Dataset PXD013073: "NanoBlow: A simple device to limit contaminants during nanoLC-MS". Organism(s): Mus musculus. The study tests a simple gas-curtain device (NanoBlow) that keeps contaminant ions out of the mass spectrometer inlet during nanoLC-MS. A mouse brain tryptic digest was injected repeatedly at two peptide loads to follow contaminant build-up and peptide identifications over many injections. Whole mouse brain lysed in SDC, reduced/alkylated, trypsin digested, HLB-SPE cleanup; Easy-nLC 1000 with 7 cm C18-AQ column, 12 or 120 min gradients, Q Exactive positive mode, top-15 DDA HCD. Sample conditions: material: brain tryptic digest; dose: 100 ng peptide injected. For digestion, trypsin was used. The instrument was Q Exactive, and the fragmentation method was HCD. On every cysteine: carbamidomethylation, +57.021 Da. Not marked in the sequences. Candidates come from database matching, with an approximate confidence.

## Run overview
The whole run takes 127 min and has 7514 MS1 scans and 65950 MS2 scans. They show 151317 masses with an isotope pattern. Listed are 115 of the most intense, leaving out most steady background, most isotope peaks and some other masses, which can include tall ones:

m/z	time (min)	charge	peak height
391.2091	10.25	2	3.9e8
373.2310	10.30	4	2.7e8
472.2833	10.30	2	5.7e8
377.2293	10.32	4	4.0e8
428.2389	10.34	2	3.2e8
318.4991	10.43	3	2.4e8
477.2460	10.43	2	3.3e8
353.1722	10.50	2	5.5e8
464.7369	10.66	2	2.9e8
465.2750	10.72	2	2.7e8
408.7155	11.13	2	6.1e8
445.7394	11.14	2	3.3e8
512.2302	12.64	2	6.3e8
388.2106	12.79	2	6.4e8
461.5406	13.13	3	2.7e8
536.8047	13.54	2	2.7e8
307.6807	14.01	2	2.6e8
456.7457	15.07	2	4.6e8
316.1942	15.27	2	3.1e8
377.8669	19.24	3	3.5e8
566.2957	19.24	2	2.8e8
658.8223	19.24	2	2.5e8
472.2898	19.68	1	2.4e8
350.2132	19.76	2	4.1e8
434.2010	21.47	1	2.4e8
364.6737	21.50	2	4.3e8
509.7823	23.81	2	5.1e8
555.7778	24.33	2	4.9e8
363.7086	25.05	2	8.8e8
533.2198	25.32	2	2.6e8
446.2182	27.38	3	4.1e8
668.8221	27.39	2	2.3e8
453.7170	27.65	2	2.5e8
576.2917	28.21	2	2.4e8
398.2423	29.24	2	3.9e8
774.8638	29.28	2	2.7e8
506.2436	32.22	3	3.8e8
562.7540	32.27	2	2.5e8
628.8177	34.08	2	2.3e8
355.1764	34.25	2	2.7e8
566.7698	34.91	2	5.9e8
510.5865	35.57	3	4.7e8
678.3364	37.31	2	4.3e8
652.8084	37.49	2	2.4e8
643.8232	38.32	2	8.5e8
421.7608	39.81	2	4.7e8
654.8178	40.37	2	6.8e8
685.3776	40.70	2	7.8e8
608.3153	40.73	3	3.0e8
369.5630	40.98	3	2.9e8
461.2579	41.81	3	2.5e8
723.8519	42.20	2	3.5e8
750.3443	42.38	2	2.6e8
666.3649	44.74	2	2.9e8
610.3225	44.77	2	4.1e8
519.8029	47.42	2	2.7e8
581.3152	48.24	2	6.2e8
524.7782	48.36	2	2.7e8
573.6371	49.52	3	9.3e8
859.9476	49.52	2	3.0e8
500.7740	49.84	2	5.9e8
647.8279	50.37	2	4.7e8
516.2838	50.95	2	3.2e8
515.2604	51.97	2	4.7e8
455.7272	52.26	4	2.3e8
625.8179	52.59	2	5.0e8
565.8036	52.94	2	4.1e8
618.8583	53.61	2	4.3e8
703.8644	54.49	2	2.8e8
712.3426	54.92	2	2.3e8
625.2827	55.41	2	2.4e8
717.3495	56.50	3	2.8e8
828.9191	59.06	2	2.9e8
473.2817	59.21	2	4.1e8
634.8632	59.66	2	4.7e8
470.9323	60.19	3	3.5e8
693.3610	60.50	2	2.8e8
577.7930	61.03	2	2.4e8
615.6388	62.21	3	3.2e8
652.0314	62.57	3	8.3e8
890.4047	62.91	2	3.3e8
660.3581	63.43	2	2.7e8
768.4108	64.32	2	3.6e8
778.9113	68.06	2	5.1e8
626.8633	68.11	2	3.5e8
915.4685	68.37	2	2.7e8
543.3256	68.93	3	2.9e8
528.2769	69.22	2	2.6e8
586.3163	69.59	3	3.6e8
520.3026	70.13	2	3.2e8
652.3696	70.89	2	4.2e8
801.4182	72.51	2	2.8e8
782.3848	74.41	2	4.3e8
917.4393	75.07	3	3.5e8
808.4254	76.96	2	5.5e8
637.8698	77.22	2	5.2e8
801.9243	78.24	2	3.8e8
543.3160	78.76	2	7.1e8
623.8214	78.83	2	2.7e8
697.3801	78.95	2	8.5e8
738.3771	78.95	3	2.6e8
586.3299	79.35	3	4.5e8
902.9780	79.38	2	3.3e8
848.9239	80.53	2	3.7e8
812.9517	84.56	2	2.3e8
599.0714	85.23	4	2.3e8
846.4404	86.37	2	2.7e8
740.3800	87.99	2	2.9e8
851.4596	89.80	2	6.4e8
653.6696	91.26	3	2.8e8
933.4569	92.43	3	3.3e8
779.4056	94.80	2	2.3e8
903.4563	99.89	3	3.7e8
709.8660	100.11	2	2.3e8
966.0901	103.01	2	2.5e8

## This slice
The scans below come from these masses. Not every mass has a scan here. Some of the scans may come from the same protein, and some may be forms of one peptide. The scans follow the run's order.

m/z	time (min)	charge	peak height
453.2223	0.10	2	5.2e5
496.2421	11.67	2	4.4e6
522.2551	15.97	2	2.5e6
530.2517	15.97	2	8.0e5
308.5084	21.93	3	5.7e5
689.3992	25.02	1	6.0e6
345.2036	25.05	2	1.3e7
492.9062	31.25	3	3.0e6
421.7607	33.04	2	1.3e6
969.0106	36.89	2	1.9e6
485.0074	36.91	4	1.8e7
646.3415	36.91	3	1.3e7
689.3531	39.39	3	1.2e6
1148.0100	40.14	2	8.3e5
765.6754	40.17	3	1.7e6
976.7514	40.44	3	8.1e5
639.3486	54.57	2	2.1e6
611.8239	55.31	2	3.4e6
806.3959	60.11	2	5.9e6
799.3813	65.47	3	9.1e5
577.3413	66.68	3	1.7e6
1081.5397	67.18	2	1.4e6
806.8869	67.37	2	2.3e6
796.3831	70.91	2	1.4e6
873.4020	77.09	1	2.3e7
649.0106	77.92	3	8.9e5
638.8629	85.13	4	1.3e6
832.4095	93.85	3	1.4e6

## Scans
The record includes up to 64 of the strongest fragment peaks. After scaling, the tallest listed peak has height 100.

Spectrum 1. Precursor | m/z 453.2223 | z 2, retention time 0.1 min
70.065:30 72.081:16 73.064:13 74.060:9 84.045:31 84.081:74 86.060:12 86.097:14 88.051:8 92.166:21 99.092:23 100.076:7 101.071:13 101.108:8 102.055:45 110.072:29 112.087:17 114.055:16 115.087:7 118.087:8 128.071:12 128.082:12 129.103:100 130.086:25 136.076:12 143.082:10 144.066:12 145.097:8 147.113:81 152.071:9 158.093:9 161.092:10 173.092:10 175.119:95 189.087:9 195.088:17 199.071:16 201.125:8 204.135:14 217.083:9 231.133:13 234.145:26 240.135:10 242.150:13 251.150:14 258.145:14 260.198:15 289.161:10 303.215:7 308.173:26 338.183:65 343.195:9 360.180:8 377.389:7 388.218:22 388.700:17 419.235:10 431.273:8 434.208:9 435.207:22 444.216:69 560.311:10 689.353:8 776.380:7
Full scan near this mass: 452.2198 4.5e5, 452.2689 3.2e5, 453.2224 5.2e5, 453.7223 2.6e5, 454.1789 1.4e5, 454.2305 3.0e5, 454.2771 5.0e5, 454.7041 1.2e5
Plausible peptides: {"ESEEQKR": "99%"}
Annotation:
84.045,Imm-E-H2O
84.081,Imm-K-NH3
101.071,Imm-Q
101.108,Imm-K
102.055,a1
112.087,Imm-R-NH3
158.093,y1-NH3
175.119,y1
189.087,a2
199.071,b2-H2O
217.083,b2
303.215,y2
388.700,y6^2+
431.273,y3
444.216,prec-H2O^2+
560.311,y4
689.353,y5
776.380,y6

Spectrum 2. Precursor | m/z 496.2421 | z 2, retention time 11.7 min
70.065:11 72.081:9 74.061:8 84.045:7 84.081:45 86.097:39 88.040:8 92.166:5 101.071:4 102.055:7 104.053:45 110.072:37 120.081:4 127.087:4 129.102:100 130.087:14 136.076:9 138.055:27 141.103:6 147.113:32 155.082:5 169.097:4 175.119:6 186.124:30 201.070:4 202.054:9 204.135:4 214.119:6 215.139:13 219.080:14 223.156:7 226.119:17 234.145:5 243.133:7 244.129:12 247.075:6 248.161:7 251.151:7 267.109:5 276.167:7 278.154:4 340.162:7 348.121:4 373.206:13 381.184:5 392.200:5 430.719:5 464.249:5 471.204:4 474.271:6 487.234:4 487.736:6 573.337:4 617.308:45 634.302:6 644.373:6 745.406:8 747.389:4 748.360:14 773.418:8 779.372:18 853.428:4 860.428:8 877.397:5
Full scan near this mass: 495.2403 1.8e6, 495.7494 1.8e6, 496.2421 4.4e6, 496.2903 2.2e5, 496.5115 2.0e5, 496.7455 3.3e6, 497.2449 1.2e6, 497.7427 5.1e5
Plausible peptides: {"MDKPQNMK": "99%"}
Annotation:
70.065,Imm-P
84.045,Imm-Q-NH3
84.081,Imm-K-NH3
88.040,Imm-D
101.071,Imm-Q
104.053,Imm-M
129.102,y1-H2O
130.087,y1-NH3
147.113,y1
219.080,a2
247.075,b2
278.154,y2
340.162,internal PQN
373.206,y6^2+
392.200,y3
430.719,y7^2+
471.204,internal PQNM
487.234,prec-H2O^2+
617.308,y5
745.406,y6
860.428,y7

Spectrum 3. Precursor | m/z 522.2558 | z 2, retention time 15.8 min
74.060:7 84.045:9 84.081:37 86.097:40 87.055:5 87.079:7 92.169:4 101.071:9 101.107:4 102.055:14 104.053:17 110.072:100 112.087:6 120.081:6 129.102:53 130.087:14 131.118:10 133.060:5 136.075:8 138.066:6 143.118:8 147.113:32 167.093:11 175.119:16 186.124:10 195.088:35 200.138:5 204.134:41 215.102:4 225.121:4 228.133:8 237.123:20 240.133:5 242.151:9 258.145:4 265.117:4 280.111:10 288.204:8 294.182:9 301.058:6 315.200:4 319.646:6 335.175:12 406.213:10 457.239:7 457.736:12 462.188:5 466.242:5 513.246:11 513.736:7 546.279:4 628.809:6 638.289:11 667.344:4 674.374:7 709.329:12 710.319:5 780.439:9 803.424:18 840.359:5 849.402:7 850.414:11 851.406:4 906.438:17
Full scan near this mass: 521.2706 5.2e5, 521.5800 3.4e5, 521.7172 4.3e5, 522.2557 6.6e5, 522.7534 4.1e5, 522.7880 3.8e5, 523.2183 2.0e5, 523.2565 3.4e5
Plausible peptides: {"HGSNLEAMGK": "99%"}
Annotation:
84.045,Imm-E-H2O
84.081,Imm-K-NH3
86.097,Imm-L/I
87.055,Imm-N
101.107,Imm-K
102.055,Imm-E
104.053,Imm-M
110.072,Imm-H
129.102,y1-H2O
130.087,y1-NH3
147.113,y1
167.093,a2
186.124,y2-H2O
195.088,b2
200.138,internal NL-CO
204.134,y2
228.133,internal NL
319.646,b6^2+
335.175,y3
406.213,y4
513.246,prec-H2O^2+
513.736,prec-NH3^2+
638.289,b6
709.329,b7
840.359,b8
849.402,y8
906.438,y9

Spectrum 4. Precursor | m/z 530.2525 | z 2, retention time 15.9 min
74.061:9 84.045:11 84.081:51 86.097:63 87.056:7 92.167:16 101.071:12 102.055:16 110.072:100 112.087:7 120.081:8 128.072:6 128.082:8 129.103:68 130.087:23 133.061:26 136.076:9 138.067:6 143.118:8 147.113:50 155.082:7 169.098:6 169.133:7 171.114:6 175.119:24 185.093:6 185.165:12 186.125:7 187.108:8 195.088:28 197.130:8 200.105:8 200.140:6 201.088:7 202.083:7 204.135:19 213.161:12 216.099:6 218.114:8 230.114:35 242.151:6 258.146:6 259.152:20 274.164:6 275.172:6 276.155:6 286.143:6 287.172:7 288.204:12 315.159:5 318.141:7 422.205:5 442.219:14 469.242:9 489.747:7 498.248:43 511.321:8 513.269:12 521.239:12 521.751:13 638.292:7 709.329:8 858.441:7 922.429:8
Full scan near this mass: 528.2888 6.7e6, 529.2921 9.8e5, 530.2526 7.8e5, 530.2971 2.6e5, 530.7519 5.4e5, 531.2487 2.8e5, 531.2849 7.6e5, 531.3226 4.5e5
Compared with scan 3, the neutral mass is about 15.99 Da heavier. Recurring here: that scan's b2, b6, b7, y1 and y2. Moved by the same mass: that scan's y4 to 422.205, y9 to 922.429.
Plausible peptides: {"HGSNLEAM(ox)GK": "99%"}
Annotation:
84.045,Imm-E-H2O
84.081,Imm-K-NH3
86.097,Imm-L/I
87.056,Imm-N
102.055,Imm-E
110.072,Imm-H
129.103,y1-H2O
130.087,y1-NH3
147.113,y1
186.125,y2-H2O
187.108,y2-NH3
195.088,b2
204.135,y2
287.172,y3-CH4SO
422.205,y4
498.248,prec-CH4SO^2+
521.239,prec-H2O^2+
638.292,b6
709.329,b7
922.429,y9

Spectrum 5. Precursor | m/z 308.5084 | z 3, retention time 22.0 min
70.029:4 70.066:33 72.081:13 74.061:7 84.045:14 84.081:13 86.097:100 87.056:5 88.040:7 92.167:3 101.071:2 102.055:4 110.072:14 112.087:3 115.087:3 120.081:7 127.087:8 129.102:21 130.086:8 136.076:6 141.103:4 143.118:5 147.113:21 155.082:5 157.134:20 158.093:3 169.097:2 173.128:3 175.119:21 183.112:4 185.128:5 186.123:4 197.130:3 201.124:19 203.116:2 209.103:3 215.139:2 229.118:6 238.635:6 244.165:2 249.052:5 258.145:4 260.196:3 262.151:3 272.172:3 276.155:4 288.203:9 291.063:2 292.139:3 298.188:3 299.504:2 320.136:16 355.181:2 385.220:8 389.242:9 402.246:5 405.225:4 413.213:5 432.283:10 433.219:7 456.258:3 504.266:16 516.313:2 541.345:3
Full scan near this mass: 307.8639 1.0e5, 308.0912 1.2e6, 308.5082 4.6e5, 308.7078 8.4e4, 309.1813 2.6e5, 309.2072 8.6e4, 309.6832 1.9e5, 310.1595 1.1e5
Plausible peptides: {"EAHLANLR": "90%"}
Annotation:
84.045,Imm-E-H2O
86.097,Imm-L/I
87.056,Imm-N
102.055,a1
110.072,Imm-H
112.087,Imm-R-NH3
158.093,y1-NH3
175.119,y1
288.203,y2
320.136,b3-H2O
385.220,y3-NH3
402.246,y3
433.219,b4-H2O
456.258,y4-NH3
504.266,b5-H2O

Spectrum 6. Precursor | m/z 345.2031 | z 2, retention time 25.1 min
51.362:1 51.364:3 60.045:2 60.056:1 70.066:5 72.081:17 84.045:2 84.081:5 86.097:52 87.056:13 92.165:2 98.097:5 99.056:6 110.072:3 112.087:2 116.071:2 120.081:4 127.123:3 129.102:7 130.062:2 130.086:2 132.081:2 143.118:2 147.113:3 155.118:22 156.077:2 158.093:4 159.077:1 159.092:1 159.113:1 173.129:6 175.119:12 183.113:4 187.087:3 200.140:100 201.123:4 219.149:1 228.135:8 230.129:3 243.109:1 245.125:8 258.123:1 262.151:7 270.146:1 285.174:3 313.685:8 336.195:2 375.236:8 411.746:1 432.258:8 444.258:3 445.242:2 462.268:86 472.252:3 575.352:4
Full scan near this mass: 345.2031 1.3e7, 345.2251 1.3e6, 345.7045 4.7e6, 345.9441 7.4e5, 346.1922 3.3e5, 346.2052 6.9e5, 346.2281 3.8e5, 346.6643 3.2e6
Plausible peptides: {"GGISVTR": "90%"}
Annotation:
60.045,Imm-S
72.081,Imm-V
86.097,Imm-L/I
87.056,a2
112.087,Imm-R-NH3
158.093,y1-NH3
173.129,internal IS-CO
175.119,y1
183.113,internal IS-H2O
200.140,a3
201.123,internal IS
228.135,b3
336.195,prec-H2O^2+
375.236,y3
444.258,y4-H2O
445.242,y4-NH3
462.268,y4
575.352,y5

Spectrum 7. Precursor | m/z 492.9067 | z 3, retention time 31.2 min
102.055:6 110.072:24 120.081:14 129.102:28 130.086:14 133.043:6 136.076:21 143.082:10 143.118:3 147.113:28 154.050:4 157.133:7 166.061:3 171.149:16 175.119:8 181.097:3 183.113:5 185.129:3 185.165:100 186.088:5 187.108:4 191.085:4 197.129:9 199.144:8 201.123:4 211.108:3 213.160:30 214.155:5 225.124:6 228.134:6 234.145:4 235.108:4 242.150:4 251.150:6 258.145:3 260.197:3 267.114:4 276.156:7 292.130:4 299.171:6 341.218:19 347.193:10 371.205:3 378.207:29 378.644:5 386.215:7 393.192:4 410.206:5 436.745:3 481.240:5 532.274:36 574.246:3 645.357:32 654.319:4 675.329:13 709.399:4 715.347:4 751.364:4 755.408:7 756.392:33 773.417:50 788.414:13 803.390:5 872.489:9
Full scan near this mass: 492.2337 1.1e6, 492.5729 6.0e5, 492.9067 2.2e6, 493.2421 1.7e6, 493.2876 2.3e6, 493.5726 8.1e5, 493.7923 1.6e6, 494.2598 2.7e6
Plausible peptides: {"VTGDDSMRMSHLK": "90%"}
Annotation:
110.072,Imm-H
129.102,y1-H2O
130.086,y1-NH3
147.113,y1
183.113,b2-H2O
201.123,b2
258.145,b3
260.197,y2
386.215,y6^2+

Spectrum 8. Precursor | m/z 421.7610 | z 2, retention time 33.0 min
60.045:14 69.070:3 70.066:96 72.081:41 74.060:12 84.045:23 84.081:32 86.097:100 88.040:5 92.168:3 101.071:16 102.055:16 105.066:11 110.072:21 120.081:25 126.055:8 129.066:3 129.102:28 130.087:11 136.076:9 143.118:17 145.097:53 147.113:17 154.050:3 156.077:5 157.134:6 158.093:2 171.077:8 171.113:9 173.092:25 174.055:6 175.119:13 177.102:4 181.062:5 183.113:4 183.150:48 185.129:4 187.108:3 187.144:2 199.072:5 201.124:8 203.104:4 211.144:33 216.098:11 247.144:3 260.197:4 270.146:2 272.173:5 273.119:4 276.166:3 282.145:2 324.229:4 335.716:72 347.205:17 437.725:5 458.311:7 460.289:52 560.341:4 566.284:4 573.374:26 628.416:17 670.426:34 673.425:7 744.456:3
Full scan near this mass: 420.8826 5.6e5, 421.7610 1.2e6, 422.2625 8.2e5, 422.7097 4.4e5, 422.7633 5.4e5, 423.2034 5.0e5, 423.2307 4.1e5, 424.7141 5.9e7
Plausible peptides: {"TAPLIATR": "99%"}
Annotation:
70.066,Imm-P
74.060,a1
86.097,Imm-L/I
145.097,a2
157.134,internal IA-CO
158.093,y1-NH3
173.092,b2
175.119,y1
183.150,internal PL-CO
185.129,internal IA
211.144,internal PL
270.146,b3
276.166,y2
324.229,internal PLI
335.716,y6^2+
347.205,y3
460.289,y4
573.374,y5
670.426,y6

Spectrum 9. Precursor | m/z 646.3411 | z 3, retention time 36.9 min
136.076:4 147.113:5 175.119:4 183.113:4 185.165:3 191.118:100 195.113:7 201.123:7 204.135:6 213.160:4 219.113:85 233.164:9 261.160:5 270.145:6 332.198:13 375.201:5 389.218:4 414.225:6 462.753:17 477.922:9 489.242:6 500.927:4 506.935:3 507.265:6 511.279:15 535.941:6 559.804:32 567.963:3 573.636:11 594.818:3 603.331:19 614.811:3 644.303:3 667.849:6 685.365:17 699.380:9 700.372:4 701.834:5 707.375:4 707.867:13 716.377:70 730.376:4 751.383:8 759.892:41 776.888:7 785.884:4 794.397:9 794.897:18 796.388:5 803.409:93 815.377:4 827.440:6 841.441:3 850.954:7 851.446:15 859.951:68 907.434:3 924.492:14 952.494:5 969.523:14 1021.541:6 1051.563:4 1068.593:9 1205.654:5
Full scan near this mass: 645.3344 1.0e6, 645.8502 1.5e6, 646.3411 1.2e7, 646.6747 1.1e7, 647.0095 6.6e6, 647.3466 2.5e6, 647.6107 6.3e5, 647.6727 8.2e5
Plausible peptides: {"AFLSSPEHVNRPINGNGK": "99%"}
Annotation:
147.113,y1
183.113,internal LS-H2O
191.118,a2
201.123,internal LS
204.135,y2
219.113,b2
233.164,internal FL-CO
261.160,internal FL
332.198,b3
375.201,y4
489.242,y5
535.941,y15^3+
573.636,y16^3+
594.818,y11-NH3^2+
603.331,y11^2+
667.849,y12^2+
699.380,y7
707.375,y13-H2O^2+
707.867,y13-NH3^2+
716.377,y13^2+
751.383,y14-NH3^2+
759.892,y14^2+
794.397,y15-H2O^2+
794.897,y15-NH3^2+
803.409,y15^2+
850.954,y16-H2O^2+
851.446,y16-NH3^2+
859.951,y16^2+
952.494,y9-NH3
969.523,y9
1051.563,y10-NH3
1068.593,y10
1205.654,y11

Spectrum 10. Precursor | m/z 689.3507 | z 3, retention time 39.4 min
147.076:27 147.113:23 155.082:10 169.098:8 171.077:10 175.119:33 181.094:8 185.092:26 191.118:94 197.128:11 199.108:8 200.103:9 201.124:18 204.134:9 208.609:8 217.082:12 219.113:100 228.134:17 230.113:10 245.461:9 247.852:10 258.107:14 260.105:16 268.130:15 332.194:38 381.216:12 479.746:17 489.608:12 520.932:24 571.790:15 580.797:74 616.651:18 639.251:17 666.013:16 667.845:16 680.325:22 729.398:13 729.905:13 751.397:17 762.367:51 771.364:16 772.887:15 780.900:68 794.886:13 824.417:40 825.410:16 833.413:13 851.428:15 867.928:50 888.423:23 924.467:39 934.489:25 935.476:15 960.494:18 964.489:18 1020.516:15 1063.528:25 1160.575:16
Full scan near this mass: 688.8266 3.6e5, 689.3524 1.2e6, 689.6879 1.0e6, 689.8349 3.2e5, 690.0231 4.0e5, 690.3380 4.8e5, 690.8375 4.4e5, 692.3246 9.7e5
Relative to scan 9, the neutral mass is about 129.03 Da heavier. Shared peaks include that scan's b2 and b3. Shifted by that mass, divided by the ion's charge: scan 9's y11^2+ to 667.845 (y12^2+ here), y13^2+ to 780.900 (y14^2+ here), y14^2+ to 824.417 (y15^2+ here), y16^2+ to 924.467 (y17^2+ here), y16^3+ to 616.651 (y17^3+ here).
Plausible peptides: {"AFLSSPEHVNRPINGN(deam)GKQ": "70%", "AFLSSPEHVNRPIN(deam)GNGKQ": "10%"}
Localization is not certain.
Annotation, assuming the first:
147.076,y1
191.118,a2
219.113,b2
332.194,b3
616.651,y17^3+
667.845,y12^2+
772.887,b14-H2O^2+
780.900,y14^2+
824.417,y15^2+
867.928,b16^2+
924.467,y17^2+
960.494,b18^2+

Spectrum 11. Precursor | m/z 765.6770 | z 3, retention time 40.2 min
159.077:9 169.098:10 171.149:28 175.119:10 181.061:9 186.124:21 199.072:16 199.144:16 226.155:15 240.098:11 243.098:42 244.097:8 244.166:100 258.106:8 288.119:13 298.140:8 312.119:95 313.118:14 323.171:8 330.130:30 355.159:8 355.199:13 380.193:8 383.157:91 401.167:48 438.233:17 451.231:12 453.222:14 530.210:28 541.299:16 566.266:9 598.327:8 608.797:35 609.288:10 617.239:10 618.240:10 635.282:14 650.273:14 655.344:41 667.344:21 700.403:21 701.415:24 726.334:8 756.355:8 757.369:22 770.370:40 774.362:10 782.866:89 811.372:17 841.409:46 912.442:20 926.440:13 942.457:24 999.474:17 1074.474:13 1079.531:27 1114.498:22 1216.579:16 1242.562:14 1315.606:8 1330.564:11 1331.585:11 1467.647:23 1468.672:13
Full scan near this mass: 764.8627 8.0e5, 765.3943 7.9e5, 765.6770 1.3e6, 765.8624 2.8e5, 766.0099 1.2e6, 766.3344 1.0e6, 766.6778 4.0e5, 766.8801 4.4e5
Plausible peptides: {"(ac)-AESAESGGPPGAQDSAADGGPAEPK": "99%"}
Annotation:
159.077,internal SA
169.098,internal PA
226.155,y2-H2O
243.098,b2
244.166,y2
258.106,internal AAD
288.119,internal ESA
298.140,internal PAE
312.119,b3-H2O
323.171,internal PPGA
330.130,b3
355.159,internal GPAE
355.199,y3-H2O
383.157,b4-H2O
401.167,b4
451.231,internal PPGAQ
530.210,b5
541.299,y5
617.239,b6
655.344,y7
770.370,y8
782.866,y17^2+
811.372,y18^2+
841.409,y9
912.442,y10
999.474,y11
1114.498,y12
1242.562,y13

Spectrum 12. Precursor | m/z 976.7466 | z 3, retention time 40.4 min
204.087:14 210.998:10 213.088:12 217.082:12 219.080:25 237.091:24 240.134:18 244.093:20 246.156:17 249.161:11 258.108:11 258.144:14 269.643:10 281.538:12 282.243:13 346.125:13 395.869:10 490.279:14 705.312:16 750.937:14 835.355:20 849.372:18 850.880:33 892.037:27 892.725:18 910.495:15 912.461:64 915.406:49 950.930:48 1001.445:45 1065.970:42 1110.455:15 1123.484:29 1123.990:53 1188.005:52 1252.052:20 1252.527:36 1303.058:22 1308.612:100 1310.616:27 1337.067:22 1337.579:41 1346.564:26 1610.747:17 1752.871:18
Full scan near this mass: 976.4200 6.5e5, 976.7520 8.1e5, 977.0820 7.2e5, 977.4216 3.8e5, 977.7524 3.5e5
Plausible peptides: {"SEEKPETVEEEDRAAEATEDQ(deam)ETSMS": "90%"}
Annotation:
217.082,b2
219.080,y2-H2O
237.091,y2
240.134,internal EK-H2O
258.144,internal EK
346.125,b3
850.880,b15^2+
915.406,b16^2+
950.930,b17^2+
1001.445,b18^2+
1065.970,b19^2+
1123.484,b20^2+
1123.990,b20^2+ isotope
1188.005,b21^2+
1252.527,b22^2+
1303.058,b23^2+
1346.564,b24^2+

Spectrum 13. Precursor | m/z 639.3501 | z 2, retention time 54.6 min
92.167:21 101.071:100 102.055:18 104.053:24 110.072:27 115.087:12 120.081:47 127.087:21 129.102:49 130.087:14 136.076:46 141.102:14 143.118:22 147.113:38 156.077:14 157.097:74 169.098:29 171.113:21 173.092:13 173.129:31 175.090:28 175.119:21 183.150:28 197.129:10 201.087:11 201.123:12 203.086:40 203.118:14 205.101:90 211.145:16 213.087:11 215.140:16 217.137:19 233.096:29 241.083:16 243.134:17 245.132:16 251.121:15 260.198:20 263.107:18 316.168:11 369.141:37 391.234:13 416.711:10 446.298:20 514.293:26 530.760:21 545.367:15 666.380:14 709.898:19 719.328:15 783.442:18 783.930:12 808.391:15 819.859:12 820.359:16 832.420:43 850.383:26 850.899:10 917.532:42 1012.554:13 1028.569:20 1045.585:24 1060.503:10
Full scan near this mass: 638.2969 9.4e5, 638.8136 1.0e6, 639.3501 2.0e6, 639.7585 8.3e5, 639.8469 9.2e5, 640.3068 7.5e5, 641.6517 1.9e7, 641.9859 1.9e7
Plausible peptides: {"TMQGSEVVSVLK": "99%"}
Annotation:
101.071,Imm-Q
102.055,Imm-E
104.053,Imm-M
129.102,y1-H2O
130.087,y1-NH3
147.113,y1
205.101,a2
233.096,b2
260.198,y2
446.298,y4
514.293,y10-H2O^2+
545.367,y5
917.532,y9
1028.569,y10-NH3
1045.585,y10

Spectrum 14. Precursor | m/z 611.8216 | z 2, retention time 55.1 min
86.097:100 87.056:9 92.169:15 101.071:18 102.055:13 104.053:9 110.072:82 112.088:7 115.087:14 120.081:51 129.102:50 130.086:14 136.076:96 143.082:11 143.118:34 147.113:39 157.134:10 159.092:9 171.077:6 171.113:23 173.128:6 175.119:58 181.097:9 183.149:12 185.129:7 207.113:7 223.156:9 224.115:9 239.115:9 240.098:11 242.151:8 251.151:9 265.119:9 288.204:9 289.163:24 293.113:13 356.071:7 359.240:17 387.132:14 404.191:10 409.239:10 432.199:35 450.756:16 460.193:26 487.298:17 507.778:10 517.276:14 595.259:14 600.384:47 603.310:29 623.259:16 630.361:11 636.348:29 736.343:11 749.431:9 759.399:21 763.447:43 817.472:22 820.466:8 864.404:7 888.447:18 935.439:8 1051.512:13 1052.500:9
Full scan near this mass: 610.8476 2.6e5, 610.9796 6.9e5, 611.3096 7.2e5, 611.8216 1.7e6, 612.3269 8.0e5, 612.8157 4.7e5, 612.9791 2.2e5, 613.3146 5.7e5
Plausible peptides: {"(pyro)-QPNHYLQALR": "99%"}
Annotation:
86.097,Imm-L/I
87.056,Imm-N
101.071,Imm-Q
110.072,Imm-H
112.088,Imm-R-NH3
136.076,Imm-Y
157.134,internal AL-CO
175.119,y1
181.097,a2
185.129,internal AL
242.151,internal LQ
288.204,y2
359.240,y3
432.199,a4
450.756,y7^2+
460.193,b4
487.298,y4
507.778,y8^2+
595.259,a5
600.384,y5
603.310,prec-NH3^2+
623.259,b5
736.343,b6
763.447,y6
864.404,b7
935.439,b8

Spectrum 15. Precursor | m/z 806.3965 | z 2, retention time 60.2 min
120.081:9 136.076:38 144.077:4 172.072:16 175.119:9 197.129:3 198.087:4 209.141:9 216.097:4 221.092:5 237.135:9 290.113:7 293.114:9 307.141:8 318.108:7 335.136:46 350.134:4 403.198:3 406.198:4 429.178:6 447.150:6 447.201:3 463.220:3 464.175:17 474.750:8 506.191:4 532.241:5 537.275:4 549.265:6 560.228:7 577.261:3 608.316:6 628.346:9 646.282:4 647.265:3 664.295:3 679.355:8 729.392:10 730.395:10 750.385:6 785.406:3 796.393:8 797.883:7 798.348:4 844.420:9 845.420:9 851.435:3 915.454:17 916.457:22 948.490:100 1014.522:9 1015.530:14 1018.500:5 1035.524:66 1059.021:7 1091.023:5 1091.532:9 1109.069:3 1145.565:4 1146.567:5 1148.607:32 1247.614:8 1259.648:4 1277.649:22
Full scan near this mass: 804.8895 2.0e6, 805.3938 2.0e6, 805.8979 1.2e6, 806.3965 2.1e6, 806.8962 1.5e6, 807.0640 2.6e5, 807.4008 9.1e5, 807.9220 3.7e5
Plausible peptides: {"NGYELSPTAAANFTR": "99%"}
Annotation:
120.081,Imm-F
136.076,Imm-Y
144.077,a2
172.072,b2
175.119,y1
221.092,internal GY
293.114,internal YE
307.141,a3
318.108,b3-NH3
335.136,b3
350.134,internal GYE
406.198,internal YEL
447.150,b4-NH3
463.220,internal GYEL
464.175,b4
474.750,y9^2+
537.275,y4
549.265,a5
577.261,b5
608.316,y5
646.282,b6-H2O
647.265,b6-NH3
664.295,b6
679.355,y6
750.385,y7
797.883,prec-NH3^2+
851.435,y8
948.490,y9
1018.500,y10-NH3
1035.524,y10
1148.607,y11
1259.648,y12-H2O
1277.649,y12
Probably co-isolated: QSFTMVADTPENLR [z=2] - b2 216.097, y5 628.346, y6 729.392, y7 844.420, y8 915.454, y9 1014.522, y10 1145.565

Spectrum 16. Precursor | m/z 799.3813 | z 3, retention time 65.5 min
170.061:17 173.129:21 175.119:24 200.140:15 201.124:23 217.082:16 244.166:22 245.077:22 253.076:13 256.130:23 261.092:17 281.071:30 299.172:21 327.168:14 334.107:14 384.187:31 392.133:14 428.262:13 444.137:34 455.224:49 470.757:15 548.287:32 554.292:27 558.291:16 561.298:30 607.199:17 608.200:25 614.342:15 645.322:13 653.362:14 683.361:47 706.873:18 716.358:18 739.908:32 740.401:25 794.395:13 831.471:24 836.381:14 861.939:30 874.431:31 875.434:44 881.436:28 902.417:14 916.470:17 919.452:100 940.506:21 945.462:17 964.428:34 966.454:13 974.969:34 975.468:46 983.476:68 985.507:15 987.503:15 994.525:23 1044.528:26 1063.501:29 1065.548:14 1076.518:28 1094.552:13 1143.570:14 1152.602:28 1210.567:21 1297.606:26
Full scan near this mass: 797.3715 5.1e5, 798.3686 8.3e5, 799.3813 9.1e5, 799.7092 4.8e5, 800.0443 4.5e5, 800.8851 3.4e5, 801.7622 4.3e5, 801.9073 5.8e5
Plausible peptides: {"DEWQDEDLPRPLPEDTGVER": "90%"}
Annotation:
175.119,y1
217.082,a2
245.077,b2
561.298,y5
683.361,y12^2+
739.908,y13^2+
861.939,y15^2+
902.417,y8
919.452,y16^2+
974.969,y17-NH3^2+
975.468,y17-NH3^2+ isotope
983.476,y17^2+
1076.518,y18^2+
1094.552,y10-H2O

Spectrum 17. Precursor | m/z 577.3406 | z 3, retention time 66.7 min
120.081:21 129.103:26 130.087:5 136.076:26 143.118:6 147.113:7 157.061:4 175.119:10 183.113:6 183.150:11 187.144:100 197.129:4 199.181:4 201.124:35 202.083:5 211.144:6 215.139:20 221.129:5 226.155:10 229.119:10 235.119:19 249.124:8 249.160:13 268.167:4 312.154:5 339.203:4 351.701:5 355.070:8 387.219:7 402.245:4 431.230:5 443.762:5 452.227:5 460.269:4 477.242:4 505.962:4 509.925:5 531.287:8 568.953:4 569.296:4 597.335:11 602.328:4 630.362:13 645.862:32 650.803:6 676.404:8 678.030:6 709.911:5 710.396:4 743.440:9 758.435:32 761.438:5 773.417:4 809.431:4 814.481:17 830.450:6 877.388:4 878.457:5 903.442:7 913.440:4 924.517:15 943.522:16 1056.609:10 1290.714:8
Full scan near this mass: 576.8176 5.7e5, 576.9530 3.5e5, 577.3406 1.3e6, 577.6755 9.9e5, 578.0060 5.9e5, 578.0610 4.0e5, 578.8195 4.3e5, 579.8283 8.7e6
Plausible peptides: {"TLPKPHLEAIVENLR": "99%"}
Annotation:
175.119,y1
183.150,internal LP-CO
187.144,a2
197.129,b2-H2O
201.124,internal VE-CO
211.144,internal LP
215.139,b2
226.155,internal PK
229.119,internal VE
235.119,internal PH
402.245,y3
460.269,internal PKPH
505.962,y13^3+
531.287,y4
597.335,y10^2+
630.362,y5
645.862,y11^2+
709.911,y12^2+
743.440,y6
758.435,y13^2+
814.481,y7
943.522,y8
1056.609,y9
1290.714,y11

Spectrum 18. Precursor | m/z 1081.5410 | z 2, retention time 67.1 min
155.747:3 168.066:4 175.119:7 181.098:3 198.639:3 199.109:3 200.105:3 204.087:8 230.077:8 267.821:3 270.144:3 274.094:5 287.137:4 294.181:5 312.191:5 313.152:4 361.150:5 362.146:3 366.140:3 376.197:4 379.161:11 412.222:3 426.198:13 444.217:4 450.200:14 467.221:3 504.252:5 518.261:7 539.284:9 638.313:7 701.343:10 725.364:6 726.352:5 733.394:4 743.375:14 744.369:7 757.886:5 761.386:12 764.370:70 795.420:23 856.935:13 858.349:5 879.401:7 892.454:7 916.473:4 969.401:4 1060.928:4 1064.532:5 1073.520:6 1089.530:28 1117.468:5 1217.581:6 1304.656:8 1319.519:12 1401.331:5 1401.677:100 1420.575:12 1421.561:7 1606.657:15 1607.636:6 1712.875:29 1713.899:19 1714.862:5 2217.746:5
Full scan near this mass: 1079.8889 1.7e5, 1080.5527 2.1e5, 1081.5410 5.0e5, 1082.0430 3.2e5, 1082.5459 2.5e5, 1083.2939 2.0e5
Plausible peptides: {"YSQAPTLPSGAPLDPYGAGSGR": "99%"}
Annotation:
175.119,y1
181.098,internal PT-H2O
199.109,internal PT
200.105,internal QA
270.144,internal APT
287.137,internal SQA
294.181,internal PTL-H2O
312.191,internal PTL
313.152,internal PSGA
361.150,b3-H2O
376.197,y4
379.161,b3
450.200,b4
504.252,y6
701.343,y15^2+
733.394,a7
743.375,b7-H2O
744.369,b7-NH3
757.886,y16^2+
761.386,b7
764.370,y8
856.935,y18^2+
879.401,y9
892.454,y19^2+
1073.520,b11
1089.530,y11
1217.581,y13
1401.677,y15
1712.875,y18

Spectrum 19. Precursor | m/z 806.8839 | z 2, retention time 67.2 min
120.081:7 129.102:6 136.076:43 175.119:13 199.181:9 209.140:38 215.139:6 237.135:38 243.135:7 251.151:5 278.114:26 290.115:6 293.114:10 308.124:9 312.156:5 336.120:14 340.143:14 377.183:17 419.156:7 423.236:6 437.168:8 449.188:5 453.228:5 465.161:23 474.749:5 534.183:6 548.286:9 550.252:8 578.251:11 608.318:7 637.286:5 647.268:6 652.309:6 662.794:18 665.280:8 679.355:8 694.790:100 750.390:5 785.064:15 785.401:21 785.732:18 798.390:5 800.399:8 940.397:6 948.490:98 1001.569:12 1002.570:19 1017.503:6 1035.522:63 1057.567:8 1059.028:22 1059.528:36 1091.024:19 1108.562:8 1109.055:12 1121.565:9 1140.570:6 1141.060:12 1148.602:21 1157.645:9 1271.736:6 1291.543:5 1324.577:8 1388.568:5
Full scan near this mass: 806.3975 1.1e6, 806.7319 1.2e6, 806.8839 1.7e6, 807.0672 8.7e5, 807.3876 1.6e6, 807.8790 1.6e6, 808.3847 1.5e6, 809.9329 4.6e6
Against scan 15, the neutral mass is about 0.97 Da heavier. Recurring here: scan 15's y1, y5, y6, y7, y9, y9^2+, y10 and y11. Shifted by that mass: that scan's b3 to 336.120, b4 to 465.161, b6 to 665.280.
Plausible peptides: {"N(deam)GYELSPTAAANFTR": "98%"}
Annotation:
120.081,Imm-F
136.076,Imm-Y
175.119,y1
308.124,a3
336.120,b3
423.236,y3
437.168,a4
465.161,b4
474.749,y9^2+
550.252,a5
578.251,b5
608.318,y5
637.286,a6
647.268,b6-H2O
665.280,b6
679.355,y6
750.390,y7
948.490,y9
1017.503,y10-H2O
1035.522,y10
1148.602,y11

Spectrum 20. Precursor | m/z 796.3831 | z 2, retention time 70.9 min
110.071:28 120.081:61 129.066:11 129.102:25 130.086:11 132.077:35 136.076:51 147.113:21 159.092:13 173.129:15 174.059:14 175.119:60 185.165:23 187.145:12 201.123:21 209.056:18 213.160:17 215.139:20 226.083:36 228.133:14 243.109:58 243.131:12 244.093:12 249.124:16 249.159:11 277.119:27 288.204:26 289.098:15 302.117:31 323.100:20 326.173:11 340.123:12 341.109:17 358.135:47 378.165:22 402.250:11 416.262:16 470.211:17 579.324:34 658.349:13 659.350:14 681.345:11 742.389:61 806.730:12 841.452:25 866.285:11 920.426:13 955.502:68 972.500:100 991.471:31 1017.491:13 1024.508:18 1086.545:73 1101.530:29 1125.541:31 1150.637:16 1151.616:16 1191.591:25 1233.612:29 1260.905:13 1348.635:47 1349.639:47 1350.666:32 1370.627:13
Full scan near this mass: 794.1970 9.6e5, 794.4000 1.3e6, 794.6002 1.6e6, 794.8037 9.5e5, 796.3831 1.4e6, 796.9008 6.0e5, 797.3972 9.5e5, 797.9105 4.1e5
Plausible peptides: {"(ac)-MQVSIACTEQNLR": "95%"}
Annotation:
174.059,b1
175.119,y1
288.204,y2
302.117,b2
402.250,y3
470.211,b4-H2O
659.350,y5
742.389,y6-H2O
920.426,y7
991.471,y8
1086.545,y9-H2O
1191.591,y10
Probably co-isolated: NQDFMNVYYQIR [z=2] - b2 243.109, b3 358.135, y3 416.262, y4 579.324, y7 955.502, y9 1233.612, y10 1348.635

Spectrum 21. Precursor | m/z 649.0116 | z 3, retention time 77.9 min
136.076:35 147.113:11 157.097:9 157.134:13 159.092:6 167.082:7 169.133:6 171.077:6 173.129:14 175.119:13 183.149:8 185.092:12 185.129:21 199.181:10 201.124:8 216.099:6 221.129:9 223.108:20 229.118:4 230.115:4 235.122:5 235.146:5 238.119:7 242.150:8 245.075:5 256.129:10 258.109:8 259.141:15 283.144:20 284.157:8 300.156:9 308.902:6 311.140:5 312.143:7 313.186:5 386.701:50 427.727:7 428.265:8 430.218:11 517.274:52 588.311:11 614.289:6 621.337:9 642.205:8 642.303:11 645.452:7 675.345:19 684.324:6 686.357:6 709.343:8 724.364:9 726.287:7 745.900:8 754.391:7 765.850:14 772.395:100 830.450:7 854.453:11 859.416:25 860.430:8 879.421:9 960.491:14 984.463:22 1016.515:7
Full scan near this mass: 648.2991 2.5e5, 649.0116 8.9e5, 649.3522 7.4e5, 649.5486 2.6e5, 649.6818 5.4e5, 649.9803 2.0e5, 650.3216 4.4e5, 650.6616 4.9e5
Plausible peptides: {"LAIQEMVSLTSPSAPASSR": "99%"}
Annotation:
157.097,internal SP-CO
157.134,a2
167.082,internal SP-H2O
173.129,internal SL-CO
175.119,y1
185.092,internal SP
185.129,b2
201.124,internal SL
230.115,internal QE-CO
238.119,internal PSA-H2O
242.150,internal IQ
256.129,internal PSA
258.109,internal QE
259.141,y5^2+
313.186,internal AIQ
386.701,y8^2+
430.218,y9^2+
517.274,y5
588.311,y6
675.345,y7
686.357,b6
754.391,y8-H2O
772.395,y8
854.453,b8-H2O

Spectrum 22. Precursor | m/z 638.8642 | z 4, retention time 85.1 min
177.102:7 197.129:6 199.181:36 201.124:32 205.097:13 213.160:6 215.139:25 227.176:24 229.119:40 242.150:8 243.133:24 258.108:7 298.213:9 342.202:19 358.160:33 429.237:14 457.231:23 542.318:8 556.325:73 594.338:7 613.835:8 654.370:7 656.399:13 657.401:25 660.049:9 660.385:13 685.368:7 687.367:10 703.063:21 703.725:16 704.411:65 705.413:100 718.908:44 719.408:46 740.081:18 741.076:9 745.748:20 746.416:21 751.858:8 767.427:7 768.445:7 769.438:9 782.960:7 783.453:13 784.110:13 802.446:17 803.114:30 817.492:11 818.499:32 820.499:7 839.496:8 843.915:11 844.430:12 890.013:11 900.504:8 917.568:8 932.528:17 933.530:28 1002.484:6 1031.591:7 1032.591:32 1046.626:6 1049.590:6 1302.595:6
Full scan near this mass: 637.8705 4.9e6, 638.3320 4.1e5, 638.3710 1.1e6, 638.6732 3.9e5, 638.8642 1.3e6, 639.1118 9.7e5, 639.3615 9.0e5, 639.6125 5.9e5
Plausible peptides: {"FGLQEQATLKPLDPVLCTLRPR": "99%"}
Annotation:
177.102,a2
205.097,b2
556.325,y9^2+
613.835,y10^2+
660.049,y17^3+
660.385,y17^3+ isotope
703.063,y18^3+
718.908,y12^2+
719.408,y12^2+ isotope
745.748,y19^3+
782.960,y13^2+
783.453,y20^3+
802.446,y6
839.496,y14^2+
890.013,y15^2+

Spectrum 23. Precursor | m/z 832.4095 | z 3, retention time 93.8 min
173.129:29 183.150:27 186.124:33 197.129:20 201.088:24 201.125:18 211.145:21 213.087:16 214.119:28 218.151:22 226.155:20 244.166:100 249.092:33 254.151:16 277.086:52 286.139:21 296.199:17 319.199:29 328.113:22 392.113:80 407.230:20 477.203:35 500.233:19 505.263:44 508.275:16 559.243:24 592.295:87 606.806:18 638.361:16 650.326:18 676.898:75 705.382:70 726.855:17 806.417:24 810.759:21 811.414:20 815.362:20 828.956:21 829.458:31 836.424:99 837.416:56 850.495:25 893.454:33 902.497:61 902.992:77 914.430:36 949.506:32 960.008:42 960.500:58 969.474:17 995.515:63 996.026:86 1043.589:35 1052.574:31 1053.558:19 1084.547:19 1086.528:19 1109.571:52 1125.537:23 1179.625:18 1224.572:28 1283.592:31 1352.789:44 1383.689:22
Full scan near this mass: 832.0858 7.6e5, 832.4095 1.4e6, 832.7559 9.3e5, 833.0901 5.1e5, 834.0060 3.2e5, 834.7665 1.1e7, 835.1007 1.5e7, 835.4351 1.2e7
Plausible peptides: {"M(ox)EDIADFPVRPSDVWIVTYPK via the M+1 peak": "30%"}
Annotation:
213.087,b2-CH4SO
226.155,y2-H2O
244.166,y2
249.092,a2
277.086,b2
328.113,b3-CH4SO
392.113,b3
407.230,y3
508.275,y4
828.956,y14^2+
829.458,y14^2+ isotope
902.497,y15^2+
902.992,y15^2+ isotope
960.008,y16^2+
995.515,y17^2+
1109.571,y19^2+

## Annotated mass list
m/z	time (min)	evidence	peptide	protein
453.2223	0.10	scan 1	ESEEQKR	Glud1
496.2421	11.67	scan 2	MDKPQNMK	Cadps
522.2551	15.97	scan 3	HGSNLEAMGK	Acat2
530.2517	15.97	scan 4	HGSNLEAM(ox)GK	Acat2
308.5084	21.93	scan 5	EAHLANLR	Erc2
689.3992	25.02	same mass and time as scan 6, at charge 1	GGISVTR	a variant or close relative of Epb41l2
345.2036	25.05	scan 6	GGISVTR	a variant or close relative of Epb41l2
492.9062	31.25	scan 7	VTGDDSMRMSHLK	Flna
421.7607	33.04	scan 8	TAPLIATR	a variant or close relative of Snta1
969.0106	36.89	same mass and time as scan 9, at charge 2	AFLSSPEHVNRPINGNGK	Gstp1 (or a close relative)
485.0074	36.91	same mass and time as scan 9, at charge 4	AFLSSPEHVNRPINGNGK	Gstp1 (or a close relative)
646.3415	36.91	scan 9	AFLSSPEHVNRPINGNGK	Gstp1 (or a close relative)
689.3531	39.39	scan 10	AFLSSPEHVNRPINGN(deam)GKQ (site uncertain)	Gstp1 (or a close relative)
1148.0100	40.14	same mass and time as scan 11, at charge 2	(ac)-AESAESGGPPGAQDSAADGGPAEPK	Ubqln1
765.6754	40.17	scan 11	(ac)-AESAESGGPPGAQDSAADGGPAEPK	Ubqln1
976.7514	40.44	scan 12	SEEKPETVEEEDRAAEATEDQ(deam)ETSMS	Atcay
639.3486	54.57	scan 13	TMQGSEVVSVLK	Pdcd6ip
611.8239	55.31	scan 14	(pyro)-QPNHYLQALR	Cpne6
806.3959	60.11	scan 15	NGYELSPTAAANFTR	Psmb2
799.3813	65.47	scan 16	DEWQDEDLPRPLPEDTGVER	Atcay
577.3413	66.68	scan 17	TLPKPHLEAIVENLR	Pfkl
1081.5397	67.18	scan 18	YSQAPTLPSGAPLDPYGAGSGR	Ppfia3
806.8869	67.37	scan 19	N(deam)GYELSPTAAANFTR	Psmb2
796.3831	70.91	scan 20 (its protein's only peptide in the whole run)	(ac)-MQVSIACTEQNLR	Kcnab3 (rests on one peptide)
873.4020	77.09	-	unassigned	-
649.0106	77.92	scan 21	LAIQEMVSLTSPSAPASSR	Ppfia3
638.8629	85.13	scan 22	FGLQEQATLKPLDPVLCTLRPR	Cyp46a1
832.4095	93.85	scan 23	M(ox)EDIADFPVRPSDVWIVTYPK via the M+1 peak (only a guess)	Sult4a1, if the peptide is right

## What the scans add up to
- Scans 9 and 10: 2 peptides of Glutathione S-transferase P 1 (Gstp1, P19157). These scans cover residues 192-210 of its 210 residues. Each could also come from a close relative.
- Scans 12 and 16: 2 peptides of Caytaxin (Atcay, Q8BHE3). These scans cover residues 17-36 and 347-372 of its 372 residues.
- Scans 18 and 21: 2 peptides of Liprin-alpha-3 (Ppfia3, P60469). These scans cover residues 518-539 and 896-914 of its 1194 residues.